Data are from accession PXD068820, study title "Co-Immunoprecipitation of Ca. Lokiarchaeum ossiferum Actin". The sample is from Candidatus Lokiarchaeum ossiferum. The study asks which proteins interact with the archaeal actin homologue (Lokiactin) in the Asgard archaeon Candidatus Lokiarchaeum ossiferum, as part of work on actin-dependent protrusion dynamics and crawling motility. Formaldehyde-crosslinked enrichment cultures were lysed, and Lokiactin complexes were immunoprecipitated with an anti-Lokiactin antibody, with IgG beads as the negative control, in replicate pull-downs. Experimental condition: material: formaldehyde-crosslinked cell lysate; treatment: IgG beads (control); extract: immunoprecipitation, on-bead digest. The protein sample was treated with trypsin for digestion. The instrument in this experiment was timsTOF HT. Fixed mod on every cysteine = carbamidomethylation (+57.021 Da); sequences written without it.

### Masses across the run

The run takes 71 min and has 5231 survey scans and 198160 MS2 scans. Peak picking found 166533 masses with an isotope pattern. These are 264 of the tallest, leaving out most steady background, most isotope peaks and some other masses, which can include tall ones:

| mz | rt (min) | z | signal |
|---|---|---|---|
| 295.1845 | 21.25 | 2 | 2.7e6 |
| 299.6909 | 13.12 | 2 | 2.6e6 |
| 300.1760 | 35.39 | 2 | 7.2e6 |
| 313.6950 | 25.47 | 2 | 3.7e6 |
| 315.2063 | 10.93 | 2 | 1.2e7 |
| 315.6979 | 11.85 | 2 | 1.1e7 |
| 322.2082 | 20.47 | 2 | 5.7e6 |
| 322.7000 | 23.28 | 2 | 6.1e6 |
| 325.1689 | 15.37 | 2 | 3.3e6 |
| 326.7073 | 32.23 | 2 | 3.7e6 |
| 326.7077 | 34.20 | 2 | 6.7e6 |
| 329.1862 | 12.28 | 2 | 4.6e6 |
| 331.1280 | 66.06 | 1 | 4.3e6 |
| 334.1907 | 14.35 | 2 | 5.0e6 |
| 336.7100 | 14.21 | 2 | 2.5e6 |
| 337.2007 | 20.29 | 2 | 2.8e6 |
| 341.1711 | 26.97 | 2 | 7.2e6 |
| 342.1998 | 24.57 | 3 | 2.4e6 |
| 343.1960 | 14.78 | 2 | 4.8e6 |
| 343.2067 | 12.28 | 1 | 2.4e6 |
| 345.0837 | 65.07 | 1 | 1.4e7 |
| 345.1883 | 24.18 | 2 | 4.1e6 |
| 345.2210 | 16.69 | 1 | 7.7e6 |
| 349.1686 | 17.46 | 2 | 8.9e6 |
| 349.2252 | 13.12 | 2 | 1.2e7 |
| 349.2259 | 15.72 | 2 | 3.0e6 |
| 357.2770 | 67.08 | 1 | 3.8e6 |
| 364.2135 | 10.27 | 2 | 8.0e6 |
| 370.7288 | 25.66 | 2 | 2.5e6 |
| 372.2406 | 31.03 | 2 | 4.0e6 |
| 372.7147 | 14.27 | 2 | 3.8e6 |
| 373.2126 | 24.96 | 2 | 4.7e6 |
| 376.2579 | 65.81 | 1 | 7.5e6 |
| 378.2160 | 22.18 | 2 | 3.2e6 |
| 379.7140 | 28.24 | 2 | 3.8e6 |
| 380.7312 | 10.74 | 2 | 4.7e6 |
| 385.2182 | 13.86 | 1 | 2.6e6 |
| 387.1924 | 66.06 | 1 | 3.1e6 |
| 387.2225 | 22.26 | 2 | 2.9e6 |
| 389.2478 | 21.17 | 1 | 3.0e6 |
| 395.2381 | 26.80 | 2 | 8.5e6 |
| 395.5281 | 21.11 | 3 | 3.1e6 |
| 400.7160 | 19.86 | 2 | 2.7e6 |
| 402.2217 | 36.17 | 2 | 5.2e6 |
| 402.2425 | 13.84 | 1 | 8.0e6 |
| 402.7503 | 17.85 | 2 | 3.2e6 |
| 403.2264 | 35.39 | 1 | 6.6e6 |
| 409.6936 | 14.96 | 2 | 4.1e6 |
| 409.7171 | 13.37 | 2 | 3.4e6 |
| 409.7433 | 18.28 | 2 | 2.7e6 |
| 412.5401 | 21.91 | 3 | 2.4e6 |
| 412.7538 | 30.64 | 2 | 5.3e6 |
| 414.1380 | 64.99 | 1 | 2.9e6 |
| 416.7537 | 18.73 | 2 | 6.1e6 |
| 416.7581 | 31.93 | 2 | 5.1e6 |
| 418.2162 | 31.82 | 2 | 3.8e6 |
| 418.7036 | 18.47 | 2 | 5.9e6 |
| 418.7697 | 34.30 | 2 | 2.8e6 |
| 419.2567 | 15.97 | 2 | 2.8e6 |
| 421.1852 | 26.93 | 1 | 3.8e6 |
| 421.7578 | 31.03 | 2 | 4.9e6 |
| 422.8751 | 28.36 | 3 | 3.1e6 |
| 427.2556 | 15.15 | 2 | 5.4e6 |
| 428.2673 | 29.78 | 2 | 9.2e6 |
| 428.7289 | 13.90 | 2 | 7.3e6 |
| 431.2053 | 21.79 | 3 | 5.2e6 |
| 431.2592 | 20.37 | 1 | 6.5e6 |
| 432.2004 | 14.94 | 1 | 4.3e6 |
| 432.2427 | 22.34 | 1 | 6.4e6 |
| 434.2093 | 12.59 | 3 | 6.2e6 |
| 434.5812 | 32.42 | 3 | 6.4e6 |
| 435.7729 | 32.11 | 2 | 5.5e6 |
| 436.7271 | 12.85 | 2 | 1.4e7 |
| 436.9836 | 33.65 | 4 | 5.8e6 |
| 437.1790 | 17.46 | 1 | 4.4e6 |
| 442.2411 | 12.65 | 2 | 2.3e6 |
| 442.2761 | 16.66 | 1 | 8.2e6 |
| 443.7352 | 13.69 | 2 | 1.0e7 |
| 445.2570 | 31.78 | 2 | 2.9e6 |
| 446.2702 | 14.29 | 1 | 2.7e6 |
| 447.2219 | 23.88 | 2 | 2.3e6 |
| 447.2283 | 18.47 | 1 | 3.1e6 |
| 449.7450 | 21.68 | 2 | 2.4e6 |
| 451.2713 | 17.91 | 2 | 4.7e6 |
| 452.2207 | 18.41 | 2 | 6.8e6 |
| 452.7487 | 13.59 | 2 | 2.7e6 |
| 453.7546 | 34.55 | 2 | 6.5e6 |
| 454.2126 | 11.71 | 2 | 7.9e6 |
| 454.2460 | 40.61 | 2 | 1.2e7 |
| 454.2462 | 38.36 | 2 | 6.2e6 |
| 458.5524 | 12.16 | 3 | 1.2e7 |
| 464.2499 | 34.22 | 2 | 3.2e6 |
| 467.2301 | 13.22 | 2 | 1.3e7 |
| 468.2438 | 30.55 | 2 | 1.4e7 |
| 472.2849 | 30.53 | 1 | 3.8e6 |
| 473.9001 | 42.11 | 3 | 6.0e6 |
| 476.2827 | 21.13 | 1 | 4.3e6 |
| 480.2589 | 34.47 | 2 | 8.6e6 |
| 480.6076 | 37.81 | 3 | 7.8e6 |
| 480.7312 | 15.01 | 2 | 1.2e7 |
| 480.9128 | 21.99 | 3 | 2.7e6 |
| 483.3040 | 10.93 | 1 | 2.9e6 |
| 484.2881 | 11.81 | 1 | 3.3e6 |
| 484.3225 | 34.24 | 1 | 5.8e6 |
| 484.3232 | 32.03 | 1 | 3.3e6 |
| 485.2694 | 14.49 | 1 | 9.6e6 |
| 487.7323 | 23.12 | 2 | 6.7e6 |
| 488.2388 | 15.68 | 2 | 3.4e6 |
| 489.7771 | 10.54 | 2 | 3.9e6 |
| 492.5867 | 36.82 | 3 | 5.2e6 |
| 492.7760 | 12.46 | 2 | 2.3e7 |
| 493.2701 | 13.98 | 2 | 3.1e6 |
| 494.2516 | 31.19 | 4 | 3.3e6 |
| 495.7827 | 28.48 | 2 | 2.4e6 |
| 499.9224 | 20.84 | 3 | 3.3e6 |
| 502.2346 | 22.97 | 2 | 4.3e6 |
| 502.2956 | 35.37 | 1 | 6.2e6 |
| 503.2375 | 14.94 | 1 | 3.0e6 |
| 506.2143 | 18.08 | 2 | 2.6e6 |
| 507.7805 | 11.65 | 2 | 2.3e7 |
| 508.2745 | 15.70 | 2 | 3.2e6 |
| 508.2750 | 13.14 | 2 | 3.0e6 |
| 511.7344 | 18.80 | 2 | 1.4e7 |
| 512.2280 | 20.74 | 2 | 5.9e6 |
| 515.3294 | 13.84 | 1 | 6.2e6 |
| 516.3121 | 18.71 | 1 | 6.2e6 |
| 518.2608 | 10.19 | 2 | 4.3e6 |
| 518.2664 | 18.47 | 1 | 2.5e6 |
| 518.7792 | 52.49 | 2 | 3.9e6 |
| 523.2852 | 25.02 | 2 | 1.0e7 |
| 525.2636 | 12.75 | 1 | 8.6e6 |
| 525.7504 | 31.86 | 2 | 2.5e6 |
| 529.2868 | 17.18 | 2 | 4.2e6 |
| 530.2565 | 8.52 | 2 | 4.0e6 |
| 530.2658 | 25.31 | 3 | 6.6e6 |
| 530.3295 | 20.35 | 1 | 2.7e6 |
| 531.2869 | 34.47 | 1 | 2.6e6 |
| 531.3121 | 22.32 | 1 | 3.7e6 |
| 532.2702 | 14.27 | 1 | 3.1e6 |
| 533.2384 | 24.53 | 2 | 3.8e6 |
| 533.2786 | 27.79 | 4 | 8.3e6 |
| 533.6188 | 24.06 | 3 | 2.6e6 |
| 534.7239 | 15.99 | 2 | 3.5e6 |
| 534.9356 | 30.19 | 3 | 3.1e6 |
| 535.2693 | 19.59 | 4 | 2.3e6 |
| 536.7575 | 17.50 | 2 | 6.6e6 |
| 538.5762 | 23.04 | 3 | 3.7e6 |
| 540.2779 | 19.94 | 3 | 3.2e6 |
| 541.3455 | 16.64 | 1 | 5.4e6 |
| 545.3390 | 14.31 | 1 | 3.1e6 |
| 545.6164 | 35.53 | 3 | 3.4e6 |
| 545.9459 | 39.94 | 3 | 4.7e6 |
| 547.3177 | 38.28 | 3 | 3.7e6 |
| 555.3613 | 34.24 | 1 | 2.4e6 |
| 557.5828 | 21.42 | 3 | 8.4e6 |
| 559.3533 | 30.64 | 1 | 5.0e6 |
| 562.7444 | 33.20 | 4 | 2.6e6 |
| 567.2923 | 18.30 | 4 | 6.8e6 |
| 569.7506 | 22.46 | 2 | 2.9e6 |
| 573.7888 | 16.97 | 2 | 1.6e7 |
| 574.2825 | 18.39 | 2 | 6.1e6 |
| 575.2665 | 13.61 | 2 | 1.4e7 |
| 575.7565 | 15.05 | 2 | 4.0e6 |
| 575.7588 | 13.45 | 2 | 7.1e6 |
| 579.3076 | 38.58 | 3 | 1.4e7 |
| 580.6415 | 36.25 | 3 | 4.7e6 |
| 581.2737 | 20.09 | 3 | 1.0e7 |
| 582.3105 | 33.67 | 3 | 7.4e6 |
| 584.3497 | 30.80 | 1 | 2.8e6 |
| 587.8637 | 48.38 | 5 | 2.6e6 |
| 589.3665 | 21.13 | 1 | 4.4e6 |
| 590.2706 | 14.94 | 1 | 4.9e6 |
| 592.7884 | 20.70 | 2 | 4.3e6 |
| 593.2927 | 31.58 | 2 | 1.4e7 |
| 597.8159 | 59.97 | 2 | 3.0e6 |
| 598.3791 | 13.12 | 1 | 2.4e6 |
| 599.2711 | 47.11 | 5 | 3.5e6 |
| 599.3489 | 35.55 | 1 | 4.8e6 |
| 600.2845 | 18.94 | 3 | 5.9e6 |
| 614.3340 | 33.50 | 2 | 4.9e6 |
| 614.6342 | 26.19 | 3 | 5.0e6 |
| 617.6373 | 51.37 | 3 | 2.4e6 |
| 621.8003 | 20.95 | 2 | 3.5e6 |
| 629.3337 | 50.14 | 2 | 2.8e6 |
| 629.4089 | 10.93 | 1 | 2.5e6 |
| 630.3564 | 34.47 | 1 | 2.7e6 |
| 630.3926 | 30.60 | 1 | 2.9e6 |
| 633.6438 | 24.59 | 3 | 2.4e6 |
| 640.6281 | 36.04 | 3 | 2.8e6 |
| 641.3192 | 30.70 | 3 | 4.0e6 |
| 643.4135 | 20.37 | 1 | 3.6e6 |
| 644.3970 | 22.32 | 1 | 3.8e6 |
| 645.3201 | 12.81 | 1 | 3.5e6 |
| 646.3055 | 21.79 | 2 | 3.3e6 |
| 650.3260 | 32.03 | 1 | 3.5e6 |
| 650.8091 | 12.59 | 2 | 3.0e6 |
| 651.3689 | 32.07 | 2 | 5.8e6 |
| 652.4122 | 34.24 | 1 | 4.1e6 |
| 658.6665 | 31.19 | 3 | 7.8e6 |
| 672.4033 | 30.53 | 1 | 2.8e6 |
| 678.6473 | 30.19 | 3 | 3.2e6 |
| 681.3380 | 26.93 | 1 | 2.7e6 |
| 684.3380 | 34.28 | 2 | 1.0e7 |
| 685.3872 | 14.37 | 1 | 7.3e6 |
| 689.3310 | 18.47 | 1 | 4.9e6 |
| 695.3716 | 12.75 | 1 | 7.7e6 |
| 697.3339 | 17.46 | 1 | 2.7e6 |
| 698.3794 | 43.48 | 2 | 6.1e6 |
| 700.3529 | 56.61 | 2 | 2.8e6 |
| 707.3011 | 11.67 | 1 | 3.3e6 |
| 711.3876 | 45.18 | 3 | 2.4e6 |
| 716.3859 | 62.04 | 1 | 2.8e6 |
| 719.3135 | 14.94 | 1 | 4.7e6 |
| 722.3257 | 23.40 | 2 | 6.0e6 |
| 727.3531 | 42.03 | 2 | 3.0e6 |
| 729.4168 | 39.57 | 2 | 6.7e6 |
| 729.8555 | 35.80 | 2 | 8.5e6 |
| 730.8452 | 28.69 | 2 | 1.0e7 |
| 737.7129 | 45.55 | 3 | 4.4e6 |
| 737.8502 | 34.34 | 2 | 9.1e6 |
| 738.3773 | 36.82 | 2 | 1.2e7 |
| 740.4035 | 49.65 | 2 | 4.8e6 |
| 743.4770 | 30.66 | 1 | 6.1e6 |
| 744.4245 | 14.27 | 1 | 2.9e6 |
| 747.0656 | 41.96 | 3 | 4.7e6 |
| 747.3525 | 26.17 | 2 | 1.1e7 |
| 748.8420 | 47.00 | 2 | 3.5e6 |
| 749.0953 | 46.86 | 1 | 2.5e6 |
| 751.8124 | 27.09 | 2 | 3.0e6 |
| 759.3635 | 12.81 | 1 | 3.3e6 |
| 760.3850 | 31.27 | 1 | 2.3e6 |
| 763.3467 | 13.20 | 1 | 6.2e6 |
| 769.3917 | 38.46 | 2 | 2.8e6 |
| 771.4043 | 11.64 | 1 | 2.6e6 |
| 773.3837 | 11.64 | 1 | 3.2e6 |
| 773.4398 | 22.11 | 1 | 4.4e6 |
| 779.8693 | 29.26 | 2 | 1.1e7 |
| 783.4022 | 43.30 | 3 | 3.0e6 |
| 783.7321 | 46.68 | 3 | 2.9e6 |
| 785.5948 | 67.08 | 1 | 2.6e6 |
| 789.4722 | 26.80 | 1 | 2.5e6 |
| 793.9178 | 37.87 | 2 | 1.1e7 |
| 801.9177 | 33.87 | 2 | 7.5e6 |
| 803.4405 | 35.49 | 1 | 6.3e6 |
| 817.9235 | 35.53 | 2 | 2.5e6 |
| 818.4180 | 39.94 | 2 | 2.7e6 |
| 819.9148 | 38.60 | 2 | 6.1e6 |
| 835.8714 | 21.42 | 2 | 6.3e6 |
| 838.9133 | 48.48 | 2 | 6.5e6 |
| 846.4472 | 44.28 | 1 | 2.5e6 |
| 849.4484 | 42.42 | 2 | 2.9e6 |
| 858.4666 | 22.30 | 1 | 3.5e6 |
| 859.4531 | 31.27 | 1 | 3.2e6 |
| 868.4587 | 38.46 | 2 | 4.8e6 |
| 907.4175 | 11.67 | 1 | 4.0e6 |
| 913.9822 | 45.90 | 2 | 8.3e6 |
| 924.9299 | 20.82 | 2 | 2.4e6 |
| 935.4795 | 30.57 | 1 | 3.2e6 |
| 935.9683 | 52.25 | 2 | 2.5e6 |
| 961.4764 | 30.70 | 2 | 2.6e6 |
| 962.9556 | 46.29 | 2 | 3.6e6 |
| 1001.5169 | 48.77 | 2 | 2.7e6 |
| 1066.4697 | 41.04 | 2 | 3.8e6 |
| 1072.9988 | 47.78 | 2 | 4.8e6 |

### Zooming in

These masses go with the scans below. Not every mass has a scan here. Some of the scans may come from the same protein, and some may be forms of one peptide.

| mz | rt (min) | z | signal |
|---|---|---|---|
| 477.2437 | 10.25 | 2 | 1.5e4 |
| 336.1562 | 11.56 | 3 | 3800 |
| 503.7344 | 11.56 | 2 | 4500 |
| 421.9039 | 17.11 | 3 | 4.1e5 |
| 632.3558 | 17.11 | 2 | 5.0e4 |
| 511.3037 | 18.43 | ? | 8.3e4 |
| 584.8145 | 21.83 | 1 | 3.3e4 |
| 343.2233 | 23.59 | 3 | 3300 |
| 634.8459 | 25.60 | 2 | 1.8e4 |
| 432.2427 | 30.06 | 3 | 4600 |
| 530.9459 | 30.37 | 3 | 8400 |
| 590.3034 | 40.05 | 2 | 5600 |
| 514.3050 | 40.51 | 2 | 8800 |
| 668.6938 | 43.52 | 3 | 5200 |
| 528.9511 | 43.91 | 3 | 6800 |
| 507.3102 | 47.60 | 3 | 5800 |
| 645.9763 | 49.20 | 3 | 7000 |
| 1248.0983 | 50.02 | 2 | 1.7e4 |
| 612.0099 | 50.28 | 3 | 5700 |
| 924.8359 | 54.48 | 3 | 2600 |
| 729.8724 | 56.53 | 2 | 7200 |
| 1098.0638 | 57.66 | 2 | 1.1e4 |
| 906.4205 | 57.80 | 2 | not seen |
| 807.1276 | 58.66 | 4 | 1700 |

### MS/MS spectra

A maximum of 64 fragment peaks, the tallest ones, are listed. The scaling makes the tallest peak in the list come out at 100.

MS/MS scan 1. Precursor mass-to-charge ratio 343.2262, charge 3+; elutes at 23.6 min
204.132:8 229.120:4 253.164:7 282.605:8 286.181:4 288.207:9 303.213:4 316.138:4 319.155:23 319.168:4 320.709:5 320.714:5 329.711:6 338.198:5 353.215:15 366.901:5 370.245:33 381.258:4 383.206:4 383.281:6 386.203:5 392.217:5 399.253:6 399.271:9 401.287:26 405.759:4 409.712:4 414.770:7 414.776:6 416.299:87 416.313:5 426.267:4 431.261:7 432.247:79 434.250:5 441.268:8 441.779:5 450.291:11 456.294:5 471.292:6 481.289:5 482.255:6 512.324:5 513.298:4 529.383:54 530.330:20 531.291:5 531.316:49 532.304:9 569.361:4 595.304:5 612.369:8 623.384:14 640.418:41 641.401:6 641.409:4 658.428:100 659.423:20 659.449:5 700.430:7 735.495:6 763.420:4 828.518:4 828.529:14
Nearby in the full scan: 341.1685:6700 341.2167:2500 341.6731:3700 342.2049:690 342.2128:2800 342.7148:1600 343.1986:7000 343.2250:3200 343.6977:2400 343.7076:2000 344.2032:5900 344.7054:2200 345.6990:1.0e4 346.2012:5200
Top candidate: KAGIEILRK (confidence 99%)
Fragment matches:
303.21 y2
320.71 y5-H2O^2
329.71 y5^2
353.22 b4-NH3
370.25 b4
399.27 y3-NH3
405.76 y7-H2O^2
414.77 y7^2
416.30 y3
441.78 y8-NH3^2
450.29 y8^2
482.26 b5-NH3
529.38 y4
612.37 b6
640.42 y5-H2O
641.40 y5-NH3
658.43 y5
828.53 y7

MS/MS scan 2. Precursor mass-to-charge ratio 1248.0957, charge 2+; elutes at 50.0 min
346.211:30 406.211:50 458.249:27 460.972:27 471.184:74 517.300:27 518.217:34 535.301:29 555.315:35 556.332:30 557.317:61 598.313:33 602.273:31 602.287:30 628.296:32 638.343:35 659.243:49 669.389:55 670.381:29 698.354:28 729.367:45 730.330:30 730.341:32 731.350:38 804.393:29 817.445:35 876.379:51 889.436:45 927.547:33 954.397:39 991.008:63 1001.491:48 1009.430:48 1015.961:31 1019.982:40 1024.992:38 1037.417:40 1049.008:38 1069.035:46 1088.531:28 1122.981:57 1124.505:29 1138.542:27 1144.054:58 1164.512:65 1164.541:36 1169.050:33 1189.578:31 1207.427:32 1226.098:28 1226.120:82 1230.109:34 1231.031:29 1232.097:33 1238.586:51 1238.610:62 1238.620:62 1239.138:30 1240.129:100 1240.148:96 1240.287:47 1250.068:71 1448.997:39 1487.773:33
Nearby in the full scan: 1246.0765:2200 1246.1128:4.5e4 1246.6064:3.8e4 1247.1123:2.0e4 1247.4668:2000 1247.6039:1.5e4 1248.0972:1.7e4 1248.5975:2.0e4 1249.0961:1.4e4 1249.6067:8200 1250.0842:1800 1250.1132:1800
Top candidate: no reliable match

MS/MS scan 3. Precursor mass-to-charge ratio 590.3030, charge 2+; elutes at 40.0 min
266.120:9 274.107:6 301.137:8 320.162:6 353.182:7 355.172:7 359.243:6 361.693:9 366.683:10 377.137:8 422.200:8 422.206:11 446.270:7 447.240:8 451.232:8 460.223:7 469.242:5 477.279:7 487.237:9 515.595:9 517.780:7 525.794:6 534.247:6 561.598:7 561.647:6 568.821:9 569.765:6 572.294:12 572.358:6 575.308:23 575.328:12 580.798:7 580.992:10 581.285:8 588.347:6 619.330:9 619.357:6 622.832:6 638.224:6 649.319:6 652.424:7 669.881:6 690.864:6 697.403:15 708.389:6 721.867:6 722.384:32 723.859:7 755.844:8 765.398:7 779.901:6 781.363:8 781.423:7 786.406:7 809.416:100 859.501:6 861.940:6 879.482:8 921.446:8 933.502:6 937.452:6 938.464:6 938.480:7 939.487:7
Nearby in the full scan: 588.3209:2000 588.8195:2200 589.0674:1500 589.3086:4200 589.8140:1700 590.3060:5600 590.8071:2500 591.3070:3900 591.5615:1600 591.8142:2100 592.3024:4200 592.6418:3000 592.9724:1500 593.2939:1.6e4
Top candidate: ELQSFESALR (confidence 99%)
Fragment matches:
353.18 b3-H2O
359.24 y3
361.69 y6^2
446.27 y4
469.24 y8^2
575.31 y5
722.38 y6
809.42 y7

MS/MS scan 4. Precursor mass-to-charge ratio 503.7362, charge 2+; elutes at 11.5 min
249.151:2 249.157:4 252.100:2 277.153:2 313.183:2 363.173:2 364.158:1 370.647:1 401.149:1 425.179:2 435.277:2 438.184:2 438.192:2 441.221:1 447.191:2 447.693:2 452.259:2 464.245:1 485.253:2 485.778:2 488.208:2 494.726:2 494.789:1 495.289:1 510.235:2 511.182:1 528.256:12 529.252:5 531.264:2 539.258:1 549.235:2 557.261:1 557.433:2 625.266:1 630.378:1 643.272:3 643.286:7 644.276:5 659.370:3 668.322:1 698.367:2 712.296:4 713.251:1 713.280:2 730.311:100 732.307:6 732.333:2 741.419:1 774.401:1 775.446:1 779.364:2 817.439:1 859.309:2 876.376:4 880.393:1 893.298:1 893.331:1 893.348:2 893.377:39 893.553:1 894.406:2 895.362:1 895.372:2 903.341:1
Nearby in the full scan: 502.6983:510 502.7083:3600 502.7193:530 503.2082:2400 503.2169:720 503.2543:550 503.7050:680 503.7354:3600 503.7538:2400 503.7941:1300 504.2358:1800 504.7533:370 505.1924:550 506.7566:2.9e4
Top candidate: IYSDSEHR (confidence 99%)
Fragment matches:
249.16 a2
277.15 b2
438.18 y7-H2O^2
441.22 y3
447.19 y7^2
447.69 y7^2 iso1
494.73 precursor-H2O^2
510.24 y4-H2O
528.26 y4
625.27 y5-H2O
643.29 y5
712.30 y6-H2O
713.28 y6-NH3
730.31 y6
893.38 y7

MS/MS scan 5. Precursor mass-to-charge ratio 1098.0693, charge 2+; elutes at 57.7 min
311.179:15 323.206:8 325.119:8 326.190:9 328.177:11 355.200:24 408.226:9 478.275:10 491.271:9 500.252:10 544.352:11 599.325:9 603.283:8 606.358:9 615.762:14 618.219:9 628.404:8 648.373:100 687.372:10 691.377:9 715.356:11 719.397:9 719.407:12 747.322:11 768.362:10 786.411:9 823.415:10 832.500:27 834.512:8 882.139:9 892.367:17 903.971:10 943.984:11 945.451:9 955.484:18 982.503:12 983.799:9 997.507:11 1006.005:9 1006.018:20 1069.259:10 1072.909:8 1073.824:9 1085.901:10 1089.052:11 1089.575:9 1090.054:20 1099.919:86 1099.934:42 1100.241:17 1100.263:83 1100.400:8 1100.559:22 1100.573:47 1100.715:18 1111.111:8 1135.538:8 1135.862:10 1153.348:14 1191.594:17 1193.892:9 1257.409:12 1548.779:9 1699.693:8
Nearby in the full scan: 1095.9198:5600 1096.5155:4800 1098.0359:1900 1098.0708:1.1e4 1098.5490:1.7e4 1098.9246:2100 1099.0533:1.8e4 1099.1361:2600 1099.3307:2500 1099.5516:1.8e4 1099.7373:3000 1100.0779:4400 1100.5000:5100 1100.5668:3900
Top candidate: AITSPSGTADSFEVLAPVAFSK (confidence 90%)
Fragment matches:
355.20 b4-H2O
648.37 y6
687.37 a8
715.36 b8
719.41 y7
786.41 b9
832.50 y8
955.48 y19^2
997.51 y20-NH3^2
1006.01 y20^2
1089.05 precursor-H2O^2
1135.54 b12

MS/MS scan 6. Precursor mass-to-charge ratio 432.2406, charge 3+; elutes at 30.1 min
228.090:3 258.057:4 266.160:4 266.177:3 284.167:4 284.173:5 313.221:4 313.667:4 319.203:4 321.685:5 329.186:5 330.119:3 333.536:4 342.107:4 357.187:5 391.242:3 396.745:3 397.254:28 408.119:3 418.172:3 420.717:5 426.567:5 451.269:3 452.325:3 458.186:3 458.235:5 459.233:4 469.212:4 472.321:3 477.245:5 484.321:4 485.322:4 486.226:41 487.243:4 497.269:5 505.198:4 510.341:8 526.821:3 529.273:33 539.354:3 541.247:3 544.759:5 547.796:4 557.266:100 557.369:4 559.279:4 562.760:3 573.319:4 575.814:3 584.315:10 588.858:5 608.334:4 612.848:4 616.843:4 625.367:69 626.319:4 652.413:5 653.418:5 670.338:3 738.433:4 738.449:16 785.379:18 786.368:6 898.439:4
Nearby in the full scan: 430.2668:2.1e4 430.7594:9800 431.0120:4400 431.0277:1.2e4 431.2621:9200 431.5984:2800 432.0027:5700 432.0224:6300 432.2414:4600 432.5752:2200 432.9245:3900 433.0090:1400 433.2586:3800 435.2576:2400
Top candidate: AREEAIDLLHK (confidence 99%)
Fragment matches:
266.16 y2-H2O
284.17 y2
357.19 b3
397.25 y3
426.57 precursor-NH3^3
458.24 a4
469.21 b4-NH3
486.23 b4
497.27 b9-H2O^2
510.34 y4
529.27 a5
557.27 b5
608.33 y5-NH3
625.37 y5
738.45 y6
785.38 b7

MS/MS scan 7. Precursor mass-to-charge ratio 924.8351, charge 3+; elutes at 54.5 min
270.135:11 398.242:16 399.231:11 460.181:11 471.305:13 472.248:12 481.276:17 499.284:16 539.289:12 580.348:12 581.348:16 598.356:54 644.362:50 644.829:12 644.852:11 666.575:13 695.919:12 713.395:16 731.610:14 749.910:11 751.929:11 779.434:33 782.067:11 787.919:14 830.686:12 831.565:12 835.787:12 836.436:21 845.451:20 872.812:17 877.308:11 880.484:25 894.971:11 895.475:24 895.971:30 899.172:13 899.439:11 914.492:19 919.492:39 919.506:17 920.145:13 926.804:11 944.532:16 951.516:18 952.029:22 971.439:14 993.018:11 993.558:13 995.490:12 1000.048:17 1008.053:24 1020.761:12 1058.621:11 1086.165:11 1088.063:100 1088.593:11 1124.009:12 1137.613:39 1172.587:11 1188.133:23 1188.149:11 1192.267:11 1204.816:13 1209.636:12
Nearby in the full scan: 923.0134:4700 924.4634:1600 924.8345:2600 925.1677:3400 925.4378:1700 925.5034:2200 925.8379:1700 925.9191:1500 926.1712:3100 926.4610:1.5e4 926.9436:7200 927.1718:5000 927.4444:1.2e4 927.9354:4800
Top candidate: VGIQTVCLLTNASQPIGHAVGPALEAR (confidence 90%)
Fragment matches:
398.24 b4
481.28 b5-H2O
499.28 b5
539.29 y11^2
580.35 b6-H2O
598.36 b6
644.36 y13^2
713.40 y7
894.97 y18^2
951.52 y19^2
1008.05 y20^2
1088.06 y21^2
1137.61 y22^2
1188.13 y23^2

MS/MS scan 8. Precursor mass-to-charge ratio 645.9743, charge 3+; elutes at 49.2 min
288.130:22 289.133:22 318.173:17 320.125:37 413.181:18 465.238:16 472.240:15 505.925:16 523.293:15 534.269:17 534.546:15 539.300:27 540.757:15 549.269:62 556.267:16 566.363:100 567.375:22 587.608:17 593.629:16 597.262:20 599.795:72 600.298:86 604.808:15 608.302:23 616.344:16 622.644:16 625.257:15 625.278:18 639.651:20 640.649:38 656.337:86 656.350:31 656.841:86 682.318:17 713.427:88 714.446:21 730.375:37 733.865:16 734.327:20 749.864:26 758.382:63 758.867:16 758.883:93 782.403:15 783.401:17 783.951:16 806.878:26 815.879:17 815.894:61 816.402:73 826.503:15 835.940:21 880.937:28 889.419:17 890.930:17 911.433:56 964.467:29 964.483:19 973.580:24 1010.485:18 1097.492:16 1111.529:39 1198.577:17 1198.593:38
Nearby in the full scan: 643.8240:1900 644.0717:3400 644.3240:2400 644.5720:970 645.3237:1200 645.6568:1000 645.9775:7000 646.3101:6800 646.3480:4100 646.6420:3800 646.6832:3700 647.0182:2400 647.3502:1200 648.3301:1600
Top candidate: ASFDGFITSVENEHINR (confidence 99%)
Fragment matches:
288.13 b3-H2O
320.13 int. FDG
539.30 y4
540.76 y9-NH3^2
549.27 y9^2
597.26 a6
599.80 y10^2
600.30 y10^2 iso1
625.26 b6
656.34 y11^2
656.84 y11^2 iso1
749.86 y13-NH3^2
758.38 y13^2
758.88 y13^2 iso1
782.40 y6
806.88 y14-H2O^2
815.88 b15-NH3^2
815.89 y14^2
816.40 y14^2 iso1
889.42 y15^2
911.43 y7
1010.49 y8
1198.58 y10

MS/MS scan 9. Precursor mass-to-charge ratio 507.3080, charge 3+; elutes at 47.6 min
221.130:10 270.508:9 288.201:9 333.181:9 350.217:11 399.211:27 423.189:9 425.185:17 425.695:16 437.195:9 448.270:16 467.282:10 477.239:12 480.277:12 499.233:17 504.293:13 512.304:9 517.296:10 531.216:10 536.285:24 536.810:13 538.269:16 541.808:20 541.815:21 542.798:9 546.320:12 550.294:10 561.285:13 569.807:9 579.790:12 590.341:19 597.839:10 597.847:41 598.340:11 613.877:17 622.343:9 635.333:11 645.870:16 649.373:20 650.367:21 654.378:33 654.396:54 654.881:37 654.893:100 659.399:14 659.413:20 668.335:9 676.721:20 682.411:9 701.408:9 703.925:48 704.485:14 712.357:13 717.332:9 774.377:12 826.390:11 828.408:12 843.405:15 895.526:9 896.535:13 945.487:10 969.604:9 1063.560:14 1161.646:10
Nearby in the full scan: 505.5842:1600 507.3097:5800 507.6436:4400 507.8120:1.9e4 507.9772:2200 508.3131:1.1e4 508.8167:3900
Top candidate: LVLLGEHVLITNAK (confidence 90%)
Fragment matches:
350.22 int. HVL
448.27 y8^2
546.32 y5
597.85 y11^2
645.87 y12-NH3^2
654.40 y12^2
659.41 y6
703.93 y13^2
895.53 y8

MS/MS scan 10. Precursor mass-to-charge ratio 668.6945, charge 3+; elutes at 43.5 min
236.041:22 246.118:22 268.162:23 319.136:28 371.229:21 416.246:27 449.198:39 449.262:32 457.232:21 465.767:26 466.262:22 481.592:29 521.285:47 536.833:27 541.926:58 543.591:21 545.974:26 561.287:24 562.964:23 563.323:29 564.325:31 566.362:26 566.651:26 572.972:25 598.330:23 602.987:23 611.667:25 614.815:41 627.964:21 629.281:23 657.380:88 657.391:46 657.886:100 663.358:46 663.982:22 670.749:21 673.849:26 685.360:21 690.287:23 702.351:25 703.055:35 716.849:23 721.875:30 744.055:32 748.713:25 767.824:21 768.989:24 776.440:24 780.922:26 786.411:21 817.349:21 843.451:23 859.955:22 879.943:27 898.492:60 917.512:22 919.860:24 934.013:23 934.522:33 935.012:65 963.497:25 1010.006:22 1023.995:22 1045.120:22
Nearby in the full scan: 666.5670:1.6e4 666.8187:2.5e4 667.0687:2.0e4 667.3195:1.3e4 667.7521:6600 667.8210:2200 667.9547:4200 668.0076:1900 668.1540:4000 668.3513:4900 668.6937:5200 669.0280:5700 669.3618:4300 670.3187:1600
Top candidate: HALVQNIHQLTADFPATK (confidence 90%)
Fragment matches:
416.25 y4
521.29 b9^2
563.32 y5
614.82 y11^2
663.36 b6
776.44 b7
786.41 b14-NH3^2
843.45 b15^2
898.49 y16^2
934.01 y17^2
934.52 y17^2 iso1
963.50 y9

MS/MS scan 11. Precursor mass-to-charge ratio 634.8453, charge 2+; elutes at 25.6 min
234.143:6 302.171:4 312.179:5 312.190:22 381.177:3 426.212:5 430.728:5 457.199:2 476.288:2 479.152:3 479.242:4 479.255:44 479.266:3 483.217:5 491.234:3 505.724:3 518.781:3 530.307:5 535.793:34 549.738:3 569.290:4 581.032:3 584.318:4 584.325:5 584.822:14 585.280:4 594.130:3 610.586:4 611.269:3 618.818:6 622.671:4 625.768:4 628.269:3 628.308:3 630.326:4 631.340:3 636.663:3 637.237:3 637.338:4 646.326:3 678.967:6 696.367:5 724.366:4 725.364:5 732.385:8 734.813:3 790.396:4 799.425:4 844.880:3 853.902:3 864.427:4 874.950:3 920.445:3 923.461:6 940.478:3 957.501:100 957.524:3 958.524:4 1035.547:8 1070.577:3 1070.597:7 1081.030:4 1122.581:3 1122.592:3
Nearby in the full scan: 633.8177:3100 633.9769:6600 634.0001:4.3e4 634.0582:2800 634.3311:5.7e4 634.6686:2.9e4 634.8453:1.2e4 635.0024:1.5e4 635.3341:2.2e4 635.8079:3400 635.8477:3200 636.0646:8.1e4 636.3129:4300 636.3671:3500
Top candidate: TPIPQQEQISK (confidence 99%)
Fragment matches:
234.14 y2
312.19 b3
430.73 y7^2
479.26 y8^2
483.22 int. PQQE
535.79 y9^2
584.33 y10^2
724.37 int. PQQEQI
732.39 y6
940.48 y8-NH3
957.50 y8
1035.55 b9
1070.58 y9
1122.58 b10

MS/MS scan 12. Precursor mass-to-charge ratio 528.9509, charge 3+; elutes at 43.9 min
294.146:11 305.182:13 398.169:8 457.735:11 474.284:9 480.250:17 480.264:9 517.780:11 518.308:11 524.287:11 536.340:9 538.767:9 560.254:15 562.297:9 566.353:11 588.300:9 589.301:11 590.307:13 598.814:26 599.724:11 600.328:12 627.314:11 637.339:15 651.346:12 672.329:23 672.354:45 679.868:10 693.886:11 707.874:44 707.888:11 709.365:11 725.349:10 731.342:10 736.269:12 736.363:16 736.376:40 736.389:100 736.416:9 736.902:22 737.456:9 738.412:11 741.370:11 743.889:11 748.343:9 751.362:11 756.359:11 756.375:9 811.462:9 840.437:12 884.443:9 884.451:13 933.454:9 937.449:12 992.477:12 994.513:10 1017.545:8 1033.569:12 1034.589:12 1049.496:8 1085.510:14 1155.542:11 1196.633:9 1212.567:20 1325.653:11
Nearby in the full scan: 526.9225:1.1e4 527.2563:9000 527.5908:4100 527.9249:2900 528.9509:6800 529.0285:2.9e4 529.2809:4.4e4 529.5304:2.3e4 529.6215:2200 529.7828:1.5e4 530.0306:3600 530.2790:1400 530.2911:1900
Top candidate: LGAFYPDREIYLK (confidence 99%)
Fragment matches:
536.34 y4
562.30 int. REIY
590.31 y9-NH3^2
598.81 y9^2
672.35 y10^2
707.87 y11^2
736.38 y12^2
1033.57 y8
1049.50 b9
1196.63 y9
1325.65 b11

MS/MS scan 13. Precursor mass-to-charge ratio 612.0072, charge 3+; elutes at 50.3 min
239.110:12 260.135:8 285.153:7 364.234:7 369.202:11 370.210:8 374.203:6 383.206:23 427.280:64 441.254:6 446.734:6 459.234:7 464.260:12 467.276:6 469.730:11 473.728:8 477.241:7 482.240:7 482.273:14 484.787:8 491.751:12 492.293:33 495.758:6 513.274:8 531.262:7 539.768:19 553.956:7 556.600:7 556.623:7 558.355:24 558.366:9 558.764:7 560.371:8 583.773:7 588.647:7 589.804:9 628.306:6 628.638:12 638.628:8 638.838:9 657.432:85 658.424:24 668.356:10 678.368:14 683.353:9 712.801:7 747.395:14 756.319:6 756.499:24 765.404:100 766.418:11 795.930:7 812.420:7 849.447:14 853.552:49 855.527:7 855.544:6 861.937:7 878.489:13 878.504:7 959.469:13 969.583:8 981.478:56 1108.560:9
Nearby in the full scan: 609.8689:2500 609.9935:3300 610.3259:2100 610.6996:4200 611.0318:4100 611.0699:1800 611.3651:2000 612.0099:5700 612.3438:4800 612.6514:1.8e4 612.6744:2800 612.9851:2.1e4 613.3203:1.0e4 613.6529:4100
Top candidate: LIHQWSTDPVVGQLLK (confidence 99%)
Fragment matches:
285.15 int. VGQ
364.23 b3
374.20 b6-H2O^2
383.21 b6^2
427.28 y8^2
482.24 b8-H2O^2
484.79 y9^2
492.29 b4
531.26 b9-NH3^2
539.77 b9^2
558.37 y5
638.84 b11^2
657.43 y6
678.37 b5
747.40 b6-H2O
756.50 y7
765.40 b6
853.55 y8
981.48 b8

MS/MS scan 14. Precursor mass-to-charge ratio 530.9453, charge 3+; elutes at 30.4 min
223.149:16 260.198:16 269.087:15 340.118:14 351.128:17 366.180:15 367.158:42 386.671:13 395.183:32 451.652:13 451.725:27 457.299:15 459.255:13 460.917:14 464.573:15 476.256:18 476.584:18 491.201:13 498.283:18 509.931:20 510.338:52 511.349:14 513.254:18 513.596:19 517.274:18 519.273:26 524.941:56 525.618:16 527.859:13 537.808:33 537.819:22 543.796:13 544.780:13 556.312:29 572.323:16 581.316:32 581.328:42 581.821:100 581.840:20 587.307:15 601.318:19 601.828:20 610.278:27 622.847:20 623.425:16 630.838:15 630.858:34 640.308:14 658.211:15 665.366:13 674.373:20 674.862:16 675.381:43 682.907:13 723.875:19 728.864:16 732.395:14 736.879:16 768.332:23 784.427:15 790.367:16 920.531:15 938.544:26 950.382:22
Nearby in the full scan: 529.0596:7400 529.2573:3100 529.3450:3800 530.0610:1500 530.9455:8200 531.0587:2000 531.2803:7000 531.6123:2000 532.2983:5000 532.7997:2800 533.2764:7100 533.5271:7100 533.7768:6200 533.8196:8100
Top candidate: ENSVSHDQALHLLK (confidence 99%)
Fragment matches:
260.20 y2
510.34 y4
524.94 precursor-H2O^3
537.81 y9^2
572.32 y10-H2O^2
581.33 y10^2
623.43 y5
630.86 y11^2
665.37 y12-H2O^2
674.37 y12^2
920.53 y8-NH3

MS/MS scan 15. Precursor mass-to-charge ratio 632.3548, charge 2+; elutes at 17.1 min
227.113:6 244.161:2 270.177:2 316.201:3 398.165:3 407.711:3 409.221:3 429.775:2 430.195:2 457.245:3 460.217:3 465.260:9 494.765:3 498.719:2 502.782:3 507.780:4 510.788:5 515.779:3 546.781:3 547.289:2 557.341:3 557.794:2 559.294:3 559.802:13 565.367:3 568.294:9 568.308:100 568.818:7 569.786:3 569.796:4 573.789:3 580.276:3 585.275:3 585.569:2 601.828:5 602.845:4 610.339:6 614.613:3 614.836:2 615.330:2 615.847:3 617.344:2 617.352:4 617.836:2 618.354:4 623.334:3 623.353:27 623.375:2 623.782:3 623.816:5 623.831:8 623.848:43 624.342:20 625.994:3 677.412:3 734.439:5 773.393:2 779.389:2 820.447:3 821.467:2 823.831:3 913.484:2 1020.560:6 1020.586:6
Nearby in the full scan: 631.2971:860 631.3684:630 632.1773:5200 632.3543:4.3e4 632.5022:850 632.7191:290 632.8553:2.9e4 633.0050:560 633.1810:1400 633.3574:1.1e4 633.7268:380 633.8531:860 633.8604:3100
Top candidate: SRISITRDTSK (confidence 99%)
Fragment matches:
227.11 b2-NH3
465.26 b8^2
510.79 y9^2
515.78 b9^2
557.34 b5
559.29 b10^2
623.35 precursor-H2O^2
623.85 precursor-NH3^2
820.45 y7
1020.56 y9

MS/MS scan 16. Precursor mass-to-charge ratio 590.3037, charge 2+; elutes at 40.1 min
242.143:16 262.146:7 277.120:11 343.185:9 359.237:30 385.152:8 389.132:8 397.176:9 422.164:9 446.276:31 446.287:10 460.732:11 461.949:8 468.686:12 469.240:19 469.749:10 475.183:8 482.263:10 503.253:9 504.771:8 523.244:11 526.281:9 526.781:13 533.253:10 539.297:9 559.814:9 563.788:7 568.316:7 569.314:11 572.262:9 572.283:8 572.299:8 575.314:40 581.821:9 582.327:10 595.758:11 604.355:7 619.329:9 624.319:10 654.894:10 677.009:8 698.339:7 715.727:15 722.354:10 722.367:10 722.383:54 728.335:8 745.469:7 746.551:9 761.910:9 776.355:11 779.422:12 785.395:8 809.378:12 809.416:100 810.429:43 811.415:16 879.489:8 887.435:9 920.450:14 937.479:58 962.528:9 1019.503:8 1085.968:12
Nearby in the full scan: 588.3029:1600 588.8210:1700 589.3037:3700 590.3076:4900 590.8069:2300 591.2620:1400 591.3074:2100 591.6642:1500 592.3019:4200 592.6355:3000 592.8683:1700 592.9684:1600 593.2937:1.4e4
Same precursor as scan 3 and at about the same time. Recurring here: that scan's y3, y4, y5, y6, y7 and y8^2.
Top candidate: ELQSFESALR (confidence 99%)
Fragment matches:
359.24 y3
446.28 y4
460.73 y8-NH3^2
469.24 y8^2
575.31 y5
722.38 y6
809.42 y7
920.45 y8-NH3
937.48 y8

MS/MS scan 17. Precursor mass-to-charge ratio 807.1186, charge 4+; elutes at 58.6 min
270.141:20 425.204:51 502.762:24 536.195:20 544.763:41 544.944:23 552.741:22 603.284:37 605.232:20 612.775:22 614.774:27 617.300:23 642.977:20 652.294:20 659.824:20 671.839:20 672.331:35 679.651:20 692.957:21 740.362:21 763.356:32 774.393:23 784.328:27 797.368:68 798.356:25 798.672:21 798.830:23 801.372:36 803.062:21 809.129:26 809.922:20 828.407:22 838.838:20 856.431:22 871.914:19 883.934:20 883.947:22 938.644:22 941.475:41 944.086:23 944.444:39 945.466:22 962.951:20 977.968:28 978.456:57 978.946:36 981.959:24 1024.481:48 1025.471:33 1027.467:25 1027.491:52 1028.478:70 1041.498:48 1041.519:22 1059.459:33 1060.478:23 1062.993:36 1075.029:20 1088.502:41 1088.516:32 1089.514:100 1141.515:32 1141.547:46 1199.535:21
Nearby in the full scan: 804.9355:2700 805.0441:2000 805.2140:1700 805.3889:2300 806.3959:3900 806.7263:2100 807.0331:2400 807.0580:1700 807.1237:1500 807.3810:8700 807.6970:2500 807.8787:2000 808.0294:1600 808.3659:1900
Top candidate: GATDREVVDLTNAMAHSGEVLDFGSEVYDK (confidence 90%)
Fragment matches:
425.20 y3
652.29 b19^3
671.84 b13^2
797.37 y7
828.41 b8
944.44 y8
977.97 b19^2
1027.49 b20^2
1059.46 y9
1075.03 b21-H2O^2
1141.55 b22^2
1199.54 y22^2

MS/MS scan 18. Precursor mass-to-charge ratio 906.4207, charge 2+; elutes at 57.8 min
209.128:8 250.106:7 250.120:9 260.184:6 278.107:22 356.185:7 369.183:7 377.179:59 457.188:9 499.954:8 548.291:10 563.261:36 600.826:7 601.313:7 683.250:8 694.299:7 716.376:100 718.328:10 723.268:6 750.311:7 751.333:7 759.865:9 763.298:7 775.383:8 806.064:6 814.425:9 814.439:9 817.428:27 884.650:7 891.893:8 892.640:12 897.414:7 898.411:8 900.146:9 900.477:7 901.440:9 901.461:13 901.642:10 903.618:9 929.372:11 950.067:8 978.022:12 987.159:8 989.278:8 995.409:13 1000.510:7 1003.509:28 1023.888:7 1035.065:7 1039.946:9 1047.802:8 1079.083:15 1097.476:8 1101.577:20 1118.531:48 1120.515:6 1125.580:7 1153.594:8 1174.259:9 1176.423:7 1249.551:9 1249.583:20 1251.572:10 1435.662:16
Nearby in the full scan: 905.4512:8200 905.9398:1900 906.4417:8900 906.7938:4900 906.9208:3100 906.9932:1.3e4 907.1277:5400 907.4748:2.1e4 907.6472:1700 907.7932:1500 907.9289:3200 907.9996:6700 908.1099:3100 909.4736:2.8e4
Top candidate: NYVWMDWTPACQLK (confidence 99%)
Fragment matches:
250.12 a2
377.18 b3
457.19 int. PACQ
548.29 y4
563.26 b4
694.30 b5
716.38 y6
718.33 y11^2
817.43 y7
897.41 precursor-H2O^2
995.41 b7
1003.51 y8
1118.53 y9
1249.58 y10
1435.66 y11

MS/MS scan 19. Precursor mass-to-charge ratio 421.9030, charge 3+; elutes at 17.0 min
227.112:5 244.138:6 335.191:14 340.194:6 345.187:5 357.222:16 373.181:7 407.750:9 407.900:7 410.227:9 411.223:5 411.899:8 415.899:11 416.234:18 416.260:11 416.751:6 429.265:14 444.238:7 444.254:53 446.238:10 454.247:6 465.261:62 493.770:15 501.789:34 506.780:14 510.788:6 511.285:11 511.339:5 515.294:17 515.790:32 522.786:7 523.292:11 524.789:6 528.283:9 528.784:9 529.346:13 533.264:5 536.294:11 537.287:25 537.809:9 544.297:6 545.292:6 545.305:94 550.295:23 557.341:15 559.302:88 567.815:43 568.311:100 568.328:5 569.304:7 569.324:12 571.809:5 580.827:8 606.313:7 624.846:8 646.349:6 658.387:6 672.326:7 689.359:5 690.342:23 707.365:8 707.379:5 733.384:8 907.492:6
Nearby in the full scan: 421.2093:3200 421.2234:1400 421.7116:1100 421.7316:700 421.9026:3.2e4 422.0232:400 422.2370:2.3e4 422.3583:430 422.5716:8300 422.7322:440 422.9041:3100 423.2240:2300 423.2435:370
Same neutral mass as scan 15, at another charge and at about the same time. Recurring here: that scan's b5, b8^2, b9^2, b10^2 and y9^2.
Top candidate: SRISITRDTSK (confidence 99%)
Fragment matches:
227.11 b2-NH3
244.14 b2
335.19 y3
340.19 b3-NH3
345.19 y6-H2O^2
357.22 b3
373.18 int. TRD
407.75 b7^2
415.90 precursor-H2O^3
416.23 precursor-NH3^3
416.26 a4
444.25 b4
454.25 y8^2
465.26 b8^2
501.79 y9-H2O^2
506.78 b9-H2O^2
510.79 y9^2
515.79 b9^2
529.35 a5
550.30 b10-H2O^2
557.34 b5
559.30 b10^2
606.31 y5
658.39 b6
689.36 y6-H2O
690.34 y6-NH3
707.37 y6
907.49 y8

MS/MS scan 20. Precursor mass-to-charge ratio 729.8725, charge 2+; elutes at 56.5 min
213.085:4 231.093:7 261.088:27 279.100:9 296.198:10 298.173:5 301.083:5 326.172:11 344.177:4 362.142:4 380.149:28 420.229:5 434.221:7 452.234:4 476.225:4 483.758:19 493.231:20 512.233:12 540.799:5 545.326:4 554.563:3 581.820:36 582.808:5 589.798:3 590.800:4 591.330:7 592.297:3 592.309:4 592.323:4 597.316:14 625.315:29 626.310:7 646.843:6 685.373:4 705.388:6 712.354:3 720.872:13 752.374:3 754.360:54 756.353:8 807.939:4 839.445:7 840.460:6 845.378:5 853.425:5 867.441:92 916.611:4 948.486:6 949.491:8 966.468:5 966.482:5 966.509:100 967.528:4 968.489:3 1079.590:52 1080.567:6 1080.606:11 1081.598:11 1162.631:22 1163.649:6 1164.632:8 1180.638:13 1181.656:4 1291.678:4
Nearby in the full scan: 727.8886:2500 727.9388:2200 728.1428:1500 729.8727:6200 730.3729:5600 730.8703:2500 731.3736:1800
Top candidate: TLCHIEIVLTEM (confidence 99%)
Fragment matches:
261.09 y2-H2O
279.10 y2
362.14 y3-H2O
380.15 y3
434.22 b7^2
483.76 b8^2
493.23 y4
512.23 b4
581.82 b10-H2O^2
592.30 y5
597.32 a5
625.32 b5
705.39 y6
720.87 precursor-H2O^2
754.36 b6
839.45 a7
867.44 b7
948.49 b8-H2O
966.51 b8
1079.59 b9
1162.63 b10-H2O
1180.64 b10
1291.68 b11-H2O

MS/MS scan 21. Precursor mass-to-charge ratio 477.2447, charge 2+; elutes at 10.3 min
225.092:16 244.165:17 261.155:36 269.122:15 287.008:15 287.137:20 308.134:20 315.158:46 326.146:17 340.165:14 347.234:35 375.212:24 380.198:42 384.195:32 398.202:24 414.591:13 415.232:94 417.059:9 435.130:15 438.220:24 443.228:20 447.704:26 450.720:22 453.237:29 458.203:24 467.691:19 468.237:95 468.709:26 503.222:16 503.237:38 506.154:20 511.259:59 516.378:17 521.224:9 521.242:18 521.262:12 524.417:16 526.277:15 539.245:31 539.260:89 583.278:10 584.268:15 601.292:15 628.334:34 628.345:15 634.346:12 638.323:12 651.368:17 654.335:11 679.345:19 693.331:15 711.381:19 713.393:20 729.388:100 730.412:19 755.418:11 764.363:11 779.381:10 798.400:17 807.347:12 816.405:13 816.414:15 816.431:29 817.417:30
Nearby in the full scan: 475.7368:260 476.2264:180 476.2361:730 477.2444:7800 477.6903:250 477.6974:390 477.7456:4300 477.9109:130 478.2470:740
Top candidate: HSTGGVPGNK (confidence 99%)
Fragment matches:
261.16 y2
269.12 int. PGN
308.13 b3-H2O
326.15 b3
398.20 y4-NH3
415.23 y4
468.24 precursor-H2O^2
511.26 a6
521.24 b6-H2O
539.26 b6
628.35 y7
693.33 b8
711.38 y8-H2O
729.39 y8
798.40 y9-H2O
816.41 y9

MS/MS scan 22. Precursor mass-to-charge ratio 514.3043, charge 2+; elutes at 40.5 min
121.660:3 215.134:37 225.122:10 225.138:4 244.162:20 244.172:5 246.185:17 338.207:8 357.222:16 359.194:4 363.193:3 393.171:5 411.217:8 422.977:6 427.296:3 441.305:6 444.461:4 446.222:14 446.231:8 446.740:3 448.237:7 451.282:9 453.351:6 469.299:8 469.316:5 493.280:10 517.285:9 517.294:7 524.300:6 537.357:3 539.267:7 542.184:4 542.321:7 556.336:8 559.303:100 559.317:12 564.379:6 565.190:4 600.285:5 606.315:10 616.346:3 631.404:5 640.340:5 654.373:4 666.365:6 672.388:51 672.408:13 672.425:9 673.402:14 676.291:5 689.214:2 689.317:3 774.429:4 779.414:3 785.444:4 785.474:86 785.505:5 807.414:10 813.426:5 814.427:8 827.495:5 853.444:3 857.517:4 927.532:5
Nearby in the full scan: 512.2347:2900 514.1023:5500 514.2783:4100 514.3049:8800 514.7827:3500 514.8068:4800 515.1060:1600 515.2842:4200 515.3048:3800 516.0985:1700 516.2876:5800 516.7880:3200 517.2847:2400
Top candidate: EILIISDPK (confidence 99%)
Fragment matches:
215.13 a2
225.12 b2-H2O
244.16 y2
338.21 b3-H2O
359.19 y3
441.31 a4
446.22 y4
451.28 b4-H2O
469.30 b4
559.30 y5
564.38 b5-H2O
654.37 y6-H2O
672.39 y6
785.47 y7

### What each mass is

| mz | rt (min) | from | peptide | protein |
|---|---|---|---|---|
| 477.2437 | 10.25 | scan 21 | HSTGGVPGNK | AMP phosphorylase (A0ABY6I0V2) |
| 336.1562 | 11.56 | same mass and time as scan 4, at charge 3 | IYSDSEHR | AMP phosphorylase (A0ABY6I0V2) |
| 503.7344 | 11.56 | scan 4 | IYSDSEHR | AMP phosphorylase (A0ABY6I0V2) |
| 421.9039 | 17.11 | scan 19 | SRISITRDTSK | - |
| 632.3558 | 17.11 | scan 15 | SRISITRDTSK | - |
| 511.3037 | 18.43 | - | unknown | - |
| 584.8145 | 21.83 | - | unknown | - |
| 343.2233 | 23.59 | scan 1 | KAGIEILRK | AMP phosphorylase (A0ABY6I0V2) |
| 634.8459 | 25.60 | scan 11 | TPIPQQEQISK | Metal-dependent carboxypeptidase (A0ABY6HTE0) |
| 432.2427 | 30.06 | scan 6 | AREEAIDLLHK | Transglutaminase-like domain-containing protein (A0ABY6HJY1) |
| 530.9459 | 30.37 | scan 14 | ENSVSHDQALHLLK | VWFA domain-containing protein (A0ABY6HU61) |
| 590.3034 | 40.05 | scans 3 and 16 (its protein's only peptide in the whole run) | ELQSFESALR | pdaD (rests on one peptide) |
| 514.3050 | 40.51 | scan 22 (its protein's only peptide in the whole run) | EILIISDPK | glucose-1-phosphate thymidylyltransferase (A0ABY6I0C4) (rests on one peptide) |
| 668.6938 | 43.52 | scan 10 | HALVQNIHQLTADFPATK | VWFA domain-containing protein (A0ABY6HU61) |
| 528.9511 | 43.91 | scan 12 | LGAFYPDREIYLK | VWFA domain-containing protein (A0ABY6HU61) |
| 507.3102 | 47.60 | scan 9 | LVLLGEHVLITNAK | rpl13 |
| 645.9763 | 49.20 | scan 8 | ASFDGFITSVENEHINR | AMP phosphorylase (A0ABY6I0V2) |
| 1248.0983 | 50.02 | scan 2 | unknown | - |
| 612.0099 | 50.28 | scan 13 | LIHQWSTDPVVGQLLK | Metal-dependent carboxypeptidase (A0ABY6HTE0) |
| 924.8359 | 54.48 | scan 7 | VGIQTVCLLTNASQPIGHAVGPALEAR | AMP phosphorylase (A0ABY6I0V2) |
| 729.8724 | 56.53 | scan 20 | TLCHIEIVLTEM | rpl22 |
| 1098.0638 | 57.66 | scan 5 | AITSPSGTADSFEVLAPVAFSK | AMP phosphorylase (A0ABY6I0V2) |
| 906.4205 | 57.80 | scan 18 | NYVWMDWTPACQLK | SCP2 domain-containing protein (A0ABY6I1M3) |
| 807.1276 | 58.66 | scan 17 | GATDREVVDLTNAMAHSGEVLDFGSEVYDK | AMP phosphorylase (A0ABY6I0V2) |

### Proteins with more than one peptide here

- Scans 1, 4, 5, 7, 8, 17 and 21: 7 peptides of AMP phosphorylase (NEF87_004614, A0ABY6I0V2). These scans cover residues 145-184, 207-228, 320-346, 431-447, 459-467 and 481-488 of its 512 residues.
- Scans 10, 12 and 14: 3 peptides of VWFA domain-containing protein (NEF87_003241, A0ABY6HU61). These scans cover residues 73-86, 152-169 and 400-412 of its 567 residues.
- Scans 11 and 13: 2 peptides of Metal-dependent carboxypeptidase (NEF87_003064, A0ABY6HTE0). These scans cover residues 52-67 and 202-212 of its 497 residues.